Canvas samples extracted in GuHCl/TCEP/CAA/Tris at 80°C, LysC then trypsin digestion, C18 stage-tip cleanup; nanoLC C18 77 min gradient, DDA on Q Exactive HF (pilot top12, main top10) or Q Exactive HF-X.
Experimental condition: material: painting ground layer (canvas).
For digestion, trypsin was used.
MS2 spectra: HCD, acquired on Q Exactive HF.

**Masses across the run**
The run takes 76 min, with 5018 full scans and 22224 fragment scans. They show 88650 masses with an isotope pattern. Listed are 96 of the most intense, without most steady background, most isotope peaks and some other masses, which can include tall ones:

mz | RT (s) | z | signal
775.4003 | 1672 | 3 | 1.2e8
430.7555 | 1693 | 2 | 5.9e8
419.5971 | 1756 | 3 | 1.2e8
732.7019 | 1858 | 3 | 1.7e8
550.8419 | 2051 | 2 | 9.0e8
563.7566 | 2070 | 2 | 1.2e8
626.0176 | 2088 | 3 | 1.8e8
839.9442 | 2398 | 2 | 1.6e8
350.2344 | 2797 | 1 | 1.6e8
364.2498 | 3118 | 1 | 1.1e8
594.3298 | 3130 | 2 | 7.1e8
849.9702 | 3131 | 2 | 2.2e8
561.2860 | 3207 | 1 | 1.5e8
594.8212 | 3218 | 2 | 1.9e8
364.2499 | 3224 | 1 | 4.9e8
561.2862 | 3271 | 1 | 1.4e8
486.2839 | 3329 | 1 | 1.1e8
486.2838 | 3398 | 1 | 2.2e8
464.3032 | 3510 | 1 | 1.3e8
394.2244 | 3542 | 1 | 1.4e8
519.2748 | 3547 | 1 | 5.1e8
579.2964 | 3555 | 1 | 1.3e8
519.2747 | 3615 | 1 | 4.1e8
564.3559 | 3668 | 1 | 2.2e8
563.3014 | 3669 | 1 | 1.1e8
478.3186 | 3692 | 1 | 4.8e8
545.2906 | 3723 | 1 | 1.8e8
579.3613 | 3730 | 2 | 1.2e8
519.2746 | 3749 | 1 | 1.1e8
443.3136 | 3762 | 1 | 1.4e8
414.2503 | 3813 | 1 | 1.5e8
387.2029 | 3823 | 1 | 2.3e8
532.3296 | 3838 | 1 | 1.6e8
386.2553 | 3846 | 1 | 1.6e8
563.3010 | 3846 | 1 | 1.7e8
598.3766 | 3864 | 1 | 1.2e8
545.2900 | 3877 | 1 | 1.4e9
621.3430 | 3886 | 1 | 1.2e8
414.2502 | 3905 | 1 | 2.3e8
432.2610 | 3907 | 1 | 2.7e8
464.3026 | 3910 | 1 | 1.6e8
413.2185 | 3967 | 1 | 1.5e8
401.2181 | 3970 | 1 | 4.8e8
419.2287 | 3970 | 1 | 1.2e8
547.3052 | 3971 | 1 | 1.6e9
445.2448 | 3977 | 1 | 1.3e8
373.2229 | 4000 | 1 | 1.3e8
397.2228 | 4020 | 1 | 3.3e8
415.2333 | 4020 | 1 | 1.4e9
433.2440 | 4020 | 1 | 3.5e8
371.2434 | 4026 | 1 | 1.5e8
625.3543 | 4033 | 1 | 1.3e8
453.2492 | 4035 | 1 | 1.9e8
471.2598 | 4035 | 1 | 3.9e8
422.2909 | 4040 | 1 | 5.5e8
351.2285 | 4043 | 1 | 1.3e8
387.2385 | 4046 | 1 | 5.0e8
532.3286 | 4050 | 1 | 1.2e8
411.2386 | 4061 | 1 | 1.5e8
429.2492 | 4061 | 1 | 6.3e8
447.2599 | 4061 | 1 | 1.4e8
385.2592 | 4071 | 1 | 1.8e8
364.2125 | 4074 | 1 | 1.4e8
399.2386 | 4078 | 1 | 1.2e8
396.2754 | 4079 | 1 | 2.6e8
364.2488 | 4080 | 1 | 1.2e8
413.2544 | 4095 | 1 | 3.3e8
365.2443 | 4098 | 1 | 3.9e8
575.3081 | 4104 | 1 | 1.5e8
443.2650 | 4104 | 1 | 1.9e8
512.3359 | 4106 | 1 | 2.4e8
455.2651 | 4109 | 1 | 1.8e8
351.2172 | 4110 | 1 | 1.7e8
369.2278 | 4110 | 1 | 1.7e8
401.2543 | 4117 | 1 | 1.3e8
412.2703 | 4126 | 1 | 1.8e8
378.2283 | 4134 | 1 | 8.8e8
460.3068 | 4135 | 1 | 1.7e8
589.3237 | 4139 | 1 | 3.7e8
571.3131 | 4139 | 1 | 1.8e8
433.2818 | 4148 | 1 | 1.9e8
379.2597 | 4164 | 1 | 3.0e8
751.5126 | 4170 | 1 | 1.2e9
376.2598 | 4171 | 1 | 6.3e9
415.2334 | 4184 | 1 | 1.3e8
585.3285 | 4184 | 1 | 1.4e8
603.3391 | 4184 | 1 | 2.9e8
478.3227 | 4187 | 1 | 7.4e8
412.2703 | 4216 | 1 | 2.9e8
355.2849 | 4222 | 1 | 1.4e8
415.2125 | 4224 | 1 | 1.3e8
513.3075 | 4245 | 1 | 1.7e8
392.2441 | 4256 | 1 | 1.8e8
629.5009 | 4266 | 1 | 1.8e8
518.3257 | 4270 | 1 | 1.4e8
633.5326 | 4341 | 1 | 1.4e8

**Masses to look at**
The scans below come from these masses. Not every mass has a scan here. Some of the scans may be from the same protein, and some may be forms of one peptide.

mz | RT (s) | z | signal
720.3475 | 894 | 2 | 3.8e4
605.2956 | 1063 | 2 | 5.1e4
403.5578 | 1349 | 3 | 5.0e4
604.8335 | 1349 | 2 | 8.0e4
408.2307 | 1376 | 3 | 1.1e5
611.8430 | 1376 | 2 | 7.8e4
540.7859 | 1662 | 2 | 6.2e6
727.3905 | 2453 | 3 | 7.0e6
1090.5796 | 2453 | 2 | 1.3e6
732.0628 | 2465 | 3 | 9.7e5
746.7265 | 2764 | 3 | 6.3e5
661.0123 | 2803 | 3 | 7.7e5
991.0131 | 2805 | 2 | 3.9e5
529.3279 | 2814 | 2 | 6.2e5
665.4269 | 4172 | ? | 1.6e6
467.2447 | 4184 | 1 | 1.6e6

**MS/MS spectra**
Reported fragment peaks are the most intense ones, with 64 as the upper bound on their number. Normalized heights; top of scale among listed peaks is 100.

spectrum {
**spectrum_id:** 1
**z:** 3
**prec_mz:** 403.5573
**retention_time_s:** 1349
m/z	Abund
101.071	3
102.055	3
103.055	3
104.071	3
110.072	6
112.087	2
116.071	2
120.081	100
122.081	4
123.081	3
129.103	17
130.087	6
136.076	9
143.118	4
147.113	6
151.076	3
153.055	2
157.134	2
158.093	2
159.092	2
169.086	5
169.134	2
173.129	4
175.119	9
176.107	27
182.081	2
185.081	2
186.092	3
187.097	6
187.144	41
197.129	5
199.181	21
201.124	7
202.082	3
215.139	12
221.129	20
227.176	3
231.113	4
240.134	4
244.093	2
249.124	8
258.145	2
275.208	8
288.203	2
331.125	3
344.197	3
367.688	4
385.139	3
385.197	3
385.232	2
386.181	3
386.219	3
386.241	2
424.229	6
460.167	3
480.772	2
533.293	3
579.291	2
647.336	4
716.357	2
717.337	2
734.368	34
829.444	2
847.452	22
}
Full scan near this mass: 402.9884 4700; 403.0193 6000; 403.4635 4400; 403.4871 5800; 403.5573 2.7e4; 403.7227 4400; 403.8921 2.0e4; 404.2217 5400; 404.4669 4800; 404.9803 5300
Marked peaks:
147.113	y1
275.208	y2
533.293	y4
647.336	y5
734.368	y6
367.688	y6++
847.452	y7
424.229	y7++
480.772	y8++
249.124	b2
129.103	y1-H2O
130.087	y1-NH3
386.241	y3-H2O
258.145	y4-H2O++
716.357	y6-H2O
717.337	y6-NH3
829.444	y7-H2O
231.113	b2-H2O
344.197	b3-H2O
221.129	a2
173.129	internal IS-CO
187.144	internal TI-CO
197.129	internal TI-H2O
199.181	internal II-CO
201.124	internal IS
202.082	internal SN
215.139	internal TI
227.176	internal II
244.093	internal NE
331.125	internal SNE
460.167	internal SNEE
102.055	Imm-E
120.081	Imm-F
Rank 1: FTIISNEEKK
Confidence: 0.99

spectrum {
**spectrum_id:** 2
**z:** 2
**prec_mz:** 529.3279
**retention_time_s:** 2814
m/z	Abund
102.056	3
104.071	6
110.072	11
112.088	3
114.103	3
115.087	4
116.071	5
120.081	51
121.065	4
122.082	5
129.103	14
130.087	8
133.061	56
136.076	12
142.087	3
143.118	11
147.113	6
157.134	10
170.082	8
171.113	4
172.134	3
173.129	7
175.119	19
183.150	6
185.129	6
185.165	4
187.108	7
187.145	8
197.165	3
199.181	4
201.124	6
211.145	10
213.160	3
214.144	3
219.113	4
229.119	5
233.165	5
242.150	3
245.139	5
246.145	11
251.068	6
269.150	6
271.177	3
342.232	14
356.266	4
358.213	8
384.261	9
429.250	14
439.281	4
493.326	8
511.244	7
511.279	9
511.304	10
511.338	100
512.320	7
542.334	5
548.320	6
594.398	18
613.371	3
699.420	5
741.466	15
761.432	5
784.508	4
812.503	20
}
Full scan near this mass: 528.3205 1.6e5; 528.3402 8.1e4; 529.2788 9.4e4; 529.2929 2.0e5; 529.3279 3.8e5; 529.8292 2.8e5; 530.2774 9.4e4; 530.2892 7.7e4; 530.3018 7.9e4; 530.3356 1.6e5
Marked peaks:
133.061	y1
246.145	y2
271.177	b3
384.261	b4
594.398	b6
741.466	b7
812.503	b8
229.119	y2-NH3
356.266	a4
784.508	a8
358.213	internal PLF
429.250	internal PLFA
542.334	internal PLFAI
120.081	Imm-F
Rank 1: KAALPLFAIN
Confidence: 0.99

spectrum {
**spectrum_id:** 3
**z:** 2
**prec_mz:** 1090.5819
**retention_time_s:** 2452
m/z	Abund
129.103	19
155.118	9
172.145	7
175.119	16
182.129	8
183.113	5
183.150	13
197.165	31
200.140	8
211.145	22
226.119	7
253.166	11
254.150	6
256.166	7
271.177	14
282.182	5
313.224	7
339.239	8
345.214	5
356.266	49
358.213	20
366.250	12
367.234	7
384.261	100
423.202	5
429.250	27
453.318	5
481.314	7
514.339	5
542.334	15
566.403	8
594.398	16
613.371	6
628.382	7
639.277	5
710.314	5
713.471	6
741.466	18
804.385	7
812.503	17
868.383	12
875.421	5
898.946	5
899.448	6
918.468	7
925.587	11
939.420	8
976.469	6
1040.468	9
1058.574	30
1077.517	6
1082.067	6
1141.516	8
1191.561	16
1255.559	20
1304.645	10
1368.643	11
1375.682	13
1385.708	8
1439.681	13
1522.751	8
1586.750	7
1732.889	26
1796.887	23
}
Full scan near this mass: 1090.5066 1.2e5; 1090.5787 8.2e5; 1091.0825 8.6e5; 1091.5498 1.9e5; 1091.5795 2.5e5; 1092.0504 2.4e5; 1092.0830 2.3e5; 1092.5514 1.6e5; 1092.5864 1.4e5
Against scan 2, this peptide measures about 1122.51 Da heavier. Shared peaks include scan 2's b3, b4, b6, b7 and b8. Shifted by that mass: that scan's y1 to 1255.559 (y12 here), y2 to 1368.643 (y13 here).
Marked peaks:
175.119	y1
423.202	y3
639.277	y5
710.314	y6
868.383	y8
939.420	y9
1040.468	y10
1141.516	y11
1255.559	y12
1368.643	y13
1439.681	y14
1586.750	y15
1796.887	y17
898.946	y17++
200.140	b2
271.177	b3
384.261	b4
481.314	b5
594.398	b6
741.466	b7
812.503	b8
925.587	b9
804.385	y8-CH4SO
875.421	y9-CH4SO
976.469	y10-CH4SO
1077.517	y11-CH4SO
1191.561	y12-CH4SO
1304.645	y13-CH4SO
1375.682	y14-CH4SO
1522.751	y15-CH4SO
1732.889	y17-CH4SO
182.129	b2-H2O
183.113	b2-NH3
253.166	b3-H2O
254.150	b3-NH3
366.250	b4-H2O
367.234	b4-NH3
172.145	a2
356.266	a4
453.318	a5
566.403	a6
713.471	a7
1058.574	prec-CH4SO++
1082.067	prec-NH3++
183.150	internal LP-CO
211.145	internal LP
256.166	internal AAL
282.182	internal ALP
358.213	internal PLF
429.250	internal PLFA
542.334	internal PLFAI
899.448	y17++ isotope
Rank 1: KAALPLFAINTTAGTASEM(ox)TR
Confidence: 0.99

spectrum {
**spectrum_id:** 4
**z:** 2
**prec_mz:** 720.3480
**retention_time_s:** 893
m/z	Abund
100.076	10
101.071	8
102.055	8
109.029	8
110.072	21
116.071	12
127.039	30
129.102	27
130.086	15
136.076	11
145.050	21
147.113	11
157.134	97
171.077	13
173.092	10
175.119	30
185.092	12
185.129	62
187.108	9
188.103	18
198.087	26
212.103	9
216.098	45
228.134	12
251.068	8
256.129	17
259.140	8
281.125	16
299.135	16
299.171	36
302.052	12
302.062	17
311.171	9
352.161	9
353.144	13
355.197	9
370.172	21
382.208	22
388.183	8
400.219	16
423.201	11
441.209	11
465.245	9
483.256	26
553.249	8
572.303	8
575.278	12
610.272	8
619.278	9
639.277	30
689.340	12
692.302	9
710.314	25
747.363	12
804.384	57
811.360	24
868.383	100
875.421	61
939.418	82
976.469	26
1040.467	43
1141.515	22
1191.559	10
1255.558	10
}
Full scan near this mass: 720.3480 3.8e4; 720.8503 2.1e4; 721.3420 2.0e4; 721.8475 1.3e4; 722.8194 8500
Relative to scan 3, the neutral mass is about 740.47 Da lighter. Recurring here: that scan's y3, y5, y6, y8, y9, y10, y11 and y12.
Marked peaks:
175.119	y1
423.201	y3
639.277	y5
710.314	y6
811.360	y7
868.383	y8
939.418	y9
1040.467	y10
1141.515	y11
1255.558	y12
185.129	b2
299.171	b3
400.219	b4
572.303	b6
259.140	y2-NH3
575.278	y5-CH4SO
692.302	y6-H2O
747.363	y7-CH4SO
804.384	y8-CH4SO
875.421	y9-CH4SO
976.469	y10-CH4SO
1191.559	y12-CH4SO
619.278	y12-H2O++
382.208	b4-H2O
483.256	b5-H2O
157.134	a2
173.092	internal TA
188.103	internal NT-CO
198.087	internal NT-H2O
216.098	internal NT
228.134	internal IN
388.183	internal NTTA
102.055	Imm-E
Rank 1: AINTTAGTASEM(ox)TR
Confidence: 0.99

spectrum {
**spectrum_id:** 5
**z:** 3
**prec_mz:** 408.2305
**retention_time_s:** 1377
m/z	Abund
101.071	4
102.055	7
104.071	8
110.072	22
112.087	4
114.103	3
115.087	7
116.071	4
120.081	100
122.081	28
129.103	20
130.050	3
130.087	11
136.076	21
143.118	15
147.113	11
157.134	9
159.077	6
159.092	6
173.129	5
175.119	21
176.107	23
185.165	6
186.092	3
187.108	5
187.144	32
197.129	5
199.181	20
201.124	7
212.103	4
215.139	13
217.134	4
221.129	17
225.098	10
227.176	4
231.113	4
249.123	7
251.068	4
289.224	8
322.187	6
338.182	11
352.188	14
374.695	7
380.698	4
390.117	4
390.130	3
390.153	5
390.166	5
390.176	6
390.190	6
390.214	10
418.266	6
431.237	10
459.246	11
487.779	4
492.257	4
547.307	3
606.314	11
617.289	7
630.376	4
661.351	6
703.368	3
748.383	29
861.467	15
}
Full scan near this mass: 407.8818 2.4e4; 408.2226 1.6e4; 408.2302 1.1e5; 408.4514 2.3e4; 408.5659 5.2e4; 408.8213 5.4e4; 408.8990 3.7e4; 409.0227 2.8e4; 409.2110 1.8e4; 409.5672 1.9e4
Compared with scan 1, the neutral mass is about 14.02 Da heavier. Shared peaks include scan 1's b2 and y1. Moved by the same mass, divided by the ion's charge: that scan's y2 to 289.224, y4 to 547.307, y5 to 661.351, y6 to 748.383, y6++ to 374.695.
Marked peaks:
147.113	y1
289.224	y2
418.266	y3
547.307	y4
661.351	y5
748.383	y6
374.695	y6++
861.467	y7
431.237	y7++
487.779	y8++
249.123	b2
129.103	y1-H2O
130.087	y1-NH3
201.124	y3-NH3++
231.113	b2-H2O
221.129	a2
102.055	Imm-E
120.081	Imm-F
Rank 1: FTIISNEEK(me)K
Confidence: 0.90

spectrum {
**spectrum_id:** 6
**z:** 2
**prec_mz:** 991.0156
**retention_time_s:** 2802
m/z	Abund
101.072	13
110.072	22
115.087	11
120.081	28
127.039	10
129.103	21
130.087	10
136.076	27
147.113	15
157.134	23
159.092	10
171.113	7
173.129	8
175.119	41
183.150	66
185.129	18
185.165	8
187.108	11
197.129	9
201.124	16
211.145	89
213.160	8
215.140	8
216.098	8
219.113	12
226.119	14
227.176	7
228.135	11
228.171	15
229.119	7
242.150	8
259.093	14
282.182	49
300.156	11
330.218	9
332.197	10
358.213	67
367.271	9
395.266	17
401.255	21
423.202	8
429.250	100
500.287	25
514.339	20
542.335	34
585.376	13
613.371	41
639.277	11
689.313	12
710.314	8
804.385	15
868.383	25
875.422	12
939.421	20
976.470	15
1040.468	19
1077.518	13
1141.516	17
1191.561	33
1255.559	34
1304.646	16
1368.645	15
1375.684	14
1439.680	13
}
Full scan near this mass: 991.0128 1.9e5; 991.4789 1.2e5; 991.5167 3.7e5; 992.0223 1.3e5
Relative to scan 3, the neutral mass is about 199.13 Da lighter. The peaks in common include scan 3's y6, y8, y9, y10, y11, y12, y13 and y14. Moved by the same mass: that scan's b4 to 185.129 (b2 here), b5 to 282.182 (b3 here), b6 to 395.266 (b4 here), b7 to 542.335 (b5 here), b8 to 613.371 (b6 here).
Marked peaks:
175.119	y1
423.202	y3
639.277	y5
710.314	y6
868.383	y8
939.421	y9
1040.468	y10
1141.516	y11
1255.559	y12
1368.645	y13
1439.680	y14
185.129	b2
282.182	b3
395.266	b4
542.335	b5
613.371	b6
804.385	y8-CH4SO
875.422	y9-CH4SO
976.470	y10-CH4SO
1077.518	y11-CH4SO
1191.561	y12-CH4SO
1304.646	y13-CH4SO
1375.684	y14-CH4SO
157.134	a2
367.271	a4
514.339	a5
585.376	a6
332.197	internal LFA
358.213	internal PLF
429.250	internal PLFA
120.081	Imm-F
Rank 1: ALPLFAINTTAGTASEM(ox)TR
Confidence: 0.99

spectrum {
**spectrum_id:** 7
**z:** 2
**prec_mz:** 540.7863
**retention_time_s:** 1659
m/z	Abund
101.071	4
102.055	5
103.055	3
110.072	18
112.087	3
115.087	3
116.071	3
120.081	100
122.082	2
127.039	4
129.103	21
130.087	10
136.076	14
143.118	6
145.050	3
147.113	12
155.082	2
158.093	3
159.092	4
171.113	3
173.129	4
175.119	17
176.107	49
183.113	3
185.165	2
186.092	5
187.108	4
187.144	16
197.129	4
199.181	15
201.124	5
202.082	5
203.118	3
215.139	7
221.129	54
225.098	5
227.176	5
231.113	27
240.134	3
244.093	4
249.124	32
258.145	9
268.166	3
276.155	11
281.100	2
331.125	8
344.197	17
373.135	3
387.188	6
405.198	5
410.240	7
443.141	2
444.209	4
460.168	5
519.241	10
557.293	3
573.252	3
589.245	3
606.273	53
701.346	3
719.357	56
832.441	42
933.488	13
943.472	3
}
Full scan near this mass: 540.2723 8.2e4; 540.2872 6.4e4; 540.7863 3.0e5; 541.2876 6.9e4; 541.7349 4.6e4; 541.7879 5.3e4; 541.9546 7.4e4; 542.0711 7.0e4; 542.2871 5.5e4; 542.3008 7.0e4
Against scan 1, the neutral mass is about 128.09 Da lighter. The peaks in common include scan 1's b2 and y1. Shifted by that mass: that scan's y4 to 405.198 (y3 here), y5 to 519.241 (y4 here), y6 to 606.273 (y5 here), y7 to 719.357 (y6 here).
Marked peaks:
147.113	y1
276.155	y2
405.198	y3
519.241	y4
606.273	y5
719.357	y6
832.441	y7
933.488	y8
249.124	b2
129.103	y1-H2O
130.087	y1-NH3
258.145	y2-H2O
387.188	y3-H2O
589.245	y5-NH3
701.346	y6-H2O
231.113	b2-H2O
344.197	b3-H2O
221.129	a2
173.129	internal IS-CO
183.113	internal IS-H2O
187.144	internal TI-CO
197.129	internal TI-H2O
199.181	internal II-CO
201.124	internal IS
202.082	internal SN
215.139	internal TI
227.176	internal II
244.093	internal NE
331.125	internal SNE
373.135	internal NEE
444.209	internal ISNE
460.168	internal SNEE
102.055	Imm-E
120.081	Imm-F
Rank 1: FTIISNEEK
Confidence: 0.99

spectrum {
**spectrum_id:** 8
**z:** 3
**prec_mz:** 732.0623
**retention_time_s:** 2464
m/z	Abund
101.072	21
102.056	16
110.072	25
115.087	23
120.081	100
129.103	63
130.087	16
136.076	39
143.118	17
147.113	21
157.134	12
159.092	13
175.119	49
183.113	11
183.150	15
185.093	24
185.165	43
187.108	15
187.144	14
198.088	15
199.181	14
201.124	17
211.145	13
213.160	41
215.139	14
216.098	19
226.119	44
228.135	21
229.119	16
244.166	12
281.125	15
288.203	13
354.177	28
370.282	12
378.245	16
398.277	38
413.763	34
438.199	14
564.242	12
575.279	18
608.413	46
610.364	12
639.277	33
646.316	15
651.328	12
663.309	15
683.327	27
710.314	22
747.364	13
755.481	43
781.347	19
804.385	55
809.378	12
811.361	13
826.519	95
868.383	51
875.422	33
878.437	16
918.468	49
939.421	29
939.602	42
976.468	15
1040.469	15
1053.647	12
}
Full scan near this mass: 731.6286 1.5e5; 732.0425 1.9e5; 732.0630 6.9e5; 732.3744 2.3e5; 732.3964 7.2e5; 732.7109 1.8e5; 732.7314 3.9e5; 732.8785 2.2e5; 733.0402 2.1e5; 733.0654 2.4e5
Relative to scan 3, the neutral mass is about 14.02 Da heavier. The peaks in common include scan 3's y1, y5, y6, y8, y9 and y10. Shifted by that mass: scan 3's b4 to 398.277, b6 to 608.413, b7 to 755.481, b8 to 826.519, b9 to 939.602.
Marked peaks:
175.119	y1
639.277	y5
710.314	y6
811.361	y7
868.383	y8
939.421	y9
1040.469	y10
398.277	b4
608.413	b6
755.481	b7
378.245	b7++
826.519	b8
413.763	b8++
939.602	b9
1053.647	b10
575.279	y5-CH4SO
646.316	y6-CH4SO
747.364	y7-CH4SO
804.385	y8-CH4SO
875.422	y9-CH4SO
976.468	y10-CH4SO
370.282	a4
102.056	Imm-E
120.081	Imm-F
Rank 1: K(me)AALPLFAINTTAGTASEM(ox)TR
Confidence: 0.60

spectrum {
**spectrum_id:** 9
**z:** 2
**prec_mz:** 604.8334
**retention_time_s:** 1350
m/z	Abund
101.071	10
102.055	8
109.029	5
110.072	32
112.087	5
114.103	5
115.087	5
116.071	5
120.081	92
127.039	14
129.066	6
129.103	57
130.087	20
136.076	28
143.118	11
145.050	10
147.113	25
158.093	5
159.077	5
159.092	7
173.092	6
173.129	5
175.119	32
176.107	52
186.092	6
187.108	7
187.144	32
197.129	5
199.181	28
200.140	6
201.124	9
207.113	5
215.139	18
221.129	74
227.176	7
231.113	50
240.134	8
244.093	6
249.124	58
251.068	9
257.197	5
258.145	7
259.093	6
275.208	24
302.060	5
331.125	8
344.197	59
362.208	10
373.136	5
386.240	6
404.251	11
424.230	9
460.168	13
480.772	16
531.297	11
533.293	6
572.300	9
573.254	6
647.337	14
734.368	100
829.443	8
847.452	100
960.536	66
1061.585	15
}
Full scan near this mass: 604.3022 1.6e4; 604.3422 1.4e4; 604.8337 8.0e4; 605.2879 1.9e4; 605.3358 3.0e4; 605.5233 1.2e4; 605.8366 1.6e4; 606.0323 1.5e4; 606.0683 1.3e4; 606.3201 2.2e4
The same neutral mass as scan 1, at another charge and at about the same time. Recurring here: scan 1's y1, y2, y4, y5, y6, y7, y7++ and y8++.
Marked peaks:
147.113	y1
275.208	y2
404.251	y3
533.293	y4
647.337	y5
734.368	y6
847.452	y7
424.230	y7++
960.536	y8
480.772	y8++
1061.585	y9
531.297	y9++
249.124	b2
362.208	b3
129.103	y1-H2O
130.087	y1-NH3
257.197	y2-H2O
386.240	y3-H2O
829.443	y7-H2O
231.113	b2-H2O
344.197	b3-H2O
221.129	a2
173.129	internal IS-CO
187.144	internal TI-CO
197.129	internal TI-H2O
199.181	internal II-CO
201.124	internal IS
215.139	internal TI
227.176	internal II
240.134	internal EK-H2O
244.093	internal NE
258.145	internal EK
259.093	internal EE
331.125	internal SNE
373.136	internal NEE
460.168	internal SNEE
102.055	Imm-E
120.081	Imm-F
Rank 1: FTIISNEEKK
Confidence: 0.99

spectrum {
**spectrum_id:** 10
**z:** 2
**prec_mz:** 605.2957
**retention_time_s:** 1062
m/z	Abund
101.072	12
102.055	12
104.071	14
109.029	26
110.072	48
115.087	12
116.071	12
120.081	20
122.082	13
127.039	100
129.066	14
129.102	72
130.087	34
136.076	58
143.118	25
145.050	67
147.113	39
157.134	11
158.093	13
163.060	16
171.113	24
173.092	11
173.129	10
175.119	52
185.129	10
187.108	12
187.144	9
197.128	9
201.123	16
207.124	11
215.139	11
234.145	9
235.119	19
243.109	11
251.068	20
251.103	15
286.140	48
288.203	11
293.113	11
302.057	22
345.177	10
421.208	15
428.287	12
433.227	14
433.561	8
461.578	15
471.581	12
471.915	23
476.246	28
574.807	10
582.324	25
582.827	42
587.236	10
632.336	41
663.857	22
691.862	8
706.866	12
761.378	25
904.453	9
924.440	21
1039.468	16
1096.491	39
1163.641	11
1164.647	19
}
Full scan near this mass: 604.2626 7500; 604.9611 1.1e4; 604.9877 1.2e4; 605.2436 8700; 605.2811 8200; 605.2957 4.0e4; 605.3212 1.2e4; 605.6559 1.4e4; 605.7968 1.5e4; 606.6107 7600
Marked peaks:
147.113	y1
234.145	y2
476.246	y4
632.336	y6
761.378	y7
924.440	y8
1039.468	y9
1096.491	y10
171.113	b2
286.140	b3
129.102	y1-H2O
130.087	y1-NH3
345.177	y3-NH3
143.118	a2
101.072	Imm-Q
102.055	Imm-E
136.076	Imm-Y
Rank 1: IGDYEGVNQSK
Confidence: 0.99

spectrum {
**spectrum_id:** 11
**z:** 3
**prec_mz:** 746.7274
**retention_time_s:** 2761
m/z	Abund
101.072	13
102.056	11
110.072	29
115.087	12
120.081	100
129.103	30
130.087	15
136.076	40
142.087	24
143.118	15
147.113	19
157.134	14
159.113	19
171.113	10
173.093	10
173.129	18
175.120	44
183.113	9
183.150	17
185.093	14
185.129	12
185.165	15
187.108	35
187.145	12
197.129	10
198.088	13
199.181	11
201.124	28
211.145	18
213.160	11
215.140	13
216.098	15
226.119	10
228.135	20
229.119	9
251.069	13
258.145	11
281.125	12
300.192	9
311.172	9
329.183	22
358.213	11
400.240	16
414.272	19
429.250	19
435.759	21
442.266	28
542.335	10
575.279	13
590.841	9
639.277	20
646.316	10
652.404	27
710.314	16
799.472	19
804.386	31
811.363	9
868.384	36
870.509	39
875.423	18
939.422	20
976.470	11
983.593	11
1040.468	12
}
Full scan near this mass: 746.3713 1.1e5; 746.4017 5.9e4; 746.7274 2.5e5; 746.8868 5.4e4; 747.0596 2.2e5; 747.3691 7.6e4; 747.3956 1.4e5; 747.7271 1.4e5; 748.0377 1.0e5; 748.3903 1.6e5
Against scan 3, this peptide measures about 58.01 Da heavier. Shared peaks include scan 3's y1, y5, y6, y8, y9 and y10. Shifted by that mass: scan 3's b2 to 258.145, b3 to 329.183, b4 to 442.266, b6 to 652.404, b7 to 799.472.
Marked peaks:
175.120	y1
639.277	y5
710.314	y6
811.363	y7
868.384	y8
939.422	y9
1040.468	y10
258.145	b2
329.183	b3
442.266	b4
652.404	b6
799.472	b7
400.240	b7++
870.509	b8
435.759	b8++
983.593	b9
575.279	y5-CH4SO
646.316	y6-CH4SO
804.386	y8-CH4SO
875.423	y9-CH4SO
976.470	y10-CH4SO
311.172	b3-H2O
590.841	b11-H2O++
159.113	a1
414.272	a4
157.134	internal AL-CO
173.093	internal TA
183.150	internal LP-CO
185.129	internal AL
198.088	internal NT-H2O
211.145	internal LP
216.098	internal NT
228.135	internal IN
358.213	internal PLF
429.250	internal PLFA
542.335	internal PLFAI
102.056	Imm-E
120.081	Imm-F
Rank 1: K(cm)AALPLFAINTTAGTASEM(ox)TR
Confidence: 0.75

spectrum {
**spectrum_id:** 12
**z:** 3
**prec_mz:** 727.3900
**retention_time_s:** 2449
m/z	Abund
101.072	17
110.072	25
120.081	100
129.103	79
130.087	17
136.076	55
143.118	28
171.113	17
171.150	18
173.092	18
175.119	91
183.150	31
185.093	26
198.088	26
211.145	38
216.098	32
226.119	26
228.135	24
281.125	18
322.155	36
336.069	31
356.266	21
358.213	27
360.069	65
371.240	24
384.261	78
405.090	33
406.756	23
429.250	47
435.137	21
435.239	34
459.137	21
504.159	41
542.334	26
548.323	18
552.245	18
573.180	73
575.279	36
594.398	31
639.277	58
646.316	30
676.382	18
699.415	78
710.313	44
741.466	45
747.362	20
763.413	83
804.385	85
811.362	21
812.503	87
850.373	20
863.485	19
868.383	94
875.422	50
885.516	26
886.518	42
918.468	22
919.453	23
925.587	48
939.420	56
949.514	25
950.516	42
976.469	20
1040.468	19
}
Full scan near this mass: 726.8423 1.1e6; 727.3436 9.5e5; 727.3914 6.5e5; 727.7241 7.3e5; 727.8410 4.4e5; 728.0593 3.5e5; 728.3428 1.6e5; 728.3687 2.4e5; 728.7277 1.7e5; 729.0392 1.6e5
Same neutral mass as scan 3, at another charge and at about the same time. Recurring here: scan 3's b8, b9, y1, y5, y6, y8, y9 and y10.
Marked peaks:
175.119	y1
552.245	y4
639.277	y5
710.313	y6
811.362	y7
868.383	y8
939.420	y9
1040.468	y10
384.261	b4
594.398	b6
741.466	b7
371.240	b7++
812.503	b8
406.756	b8++
925.587	b9
575.279	y5-CH4SO
646.316	y6-CH4SO
747.362	y7-CH4SO
804.385	y8-CH4SO
850.373	y8-H2O
875.422	y9-CH4SO
976.469	y10-CH4SO
356.266	a4
358.213	internal PLF
429.250	internal PLFA
542.334	internal PLFAI
120.081	Imm-F
Rank 1: KAALPLFAINTTAGTASEM(ox)TR
Confidence: 0.99

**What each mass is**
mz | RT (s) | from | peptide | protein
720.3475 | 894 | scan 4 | AINTTAGTASEM(ox)TR | ADH4
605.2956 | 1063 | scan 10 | IGDYEGVNQSK | ADH4
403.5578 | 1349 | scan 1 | FTIISNEEKK | ADH4
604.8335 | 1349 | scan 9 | FTIISNEEKK | ADH4
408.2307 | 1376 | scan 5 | FTIISNEEK(me)K | ADH4
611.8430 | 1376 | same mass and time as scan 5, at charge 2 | FTIISNEEK(me)K | ADH4
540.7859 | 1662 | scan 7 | FTIISNEEK | ADH4
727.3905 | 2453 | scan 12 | KAALPLFAINTTAGTASEM(ox)TR | ADH4
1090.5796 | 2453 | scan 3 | KAALPLFAINTTAGTASEM(ox)TR | ADH4
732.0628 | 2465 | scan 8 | K(me)AALPLFAINTTAGTASEM(ox)TR (uncertain) | ADH4, if the peptide is right
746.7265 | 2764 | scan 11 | K(cm)AALPLFAINTTAGTASEM(ox)TR (uncertain) | ADH4, if the peptide is right
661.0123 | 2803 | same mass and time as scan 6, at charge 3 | ALPLFAINTTAGTASEM(ox)TR | ADH4
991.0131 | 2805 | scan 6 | ALPLFAINTTAGTASEM(ox)TR | ADH4
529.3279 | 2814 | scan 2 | KAALPLFAIN | ADH4
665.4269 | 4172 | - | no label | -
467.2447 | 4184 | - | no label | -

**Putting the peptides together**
- Scans 1, 2, 3, 4, 5, 6, 7, 9, 10 and 12: 7 peptides of Alcohol dehydrogenase 4 (ADH4, A6ZTT5, Saccharomyces cerevisiae). These scans cover residues 118-159 of its 382 residues. Scans 8 and 11 may belong here too.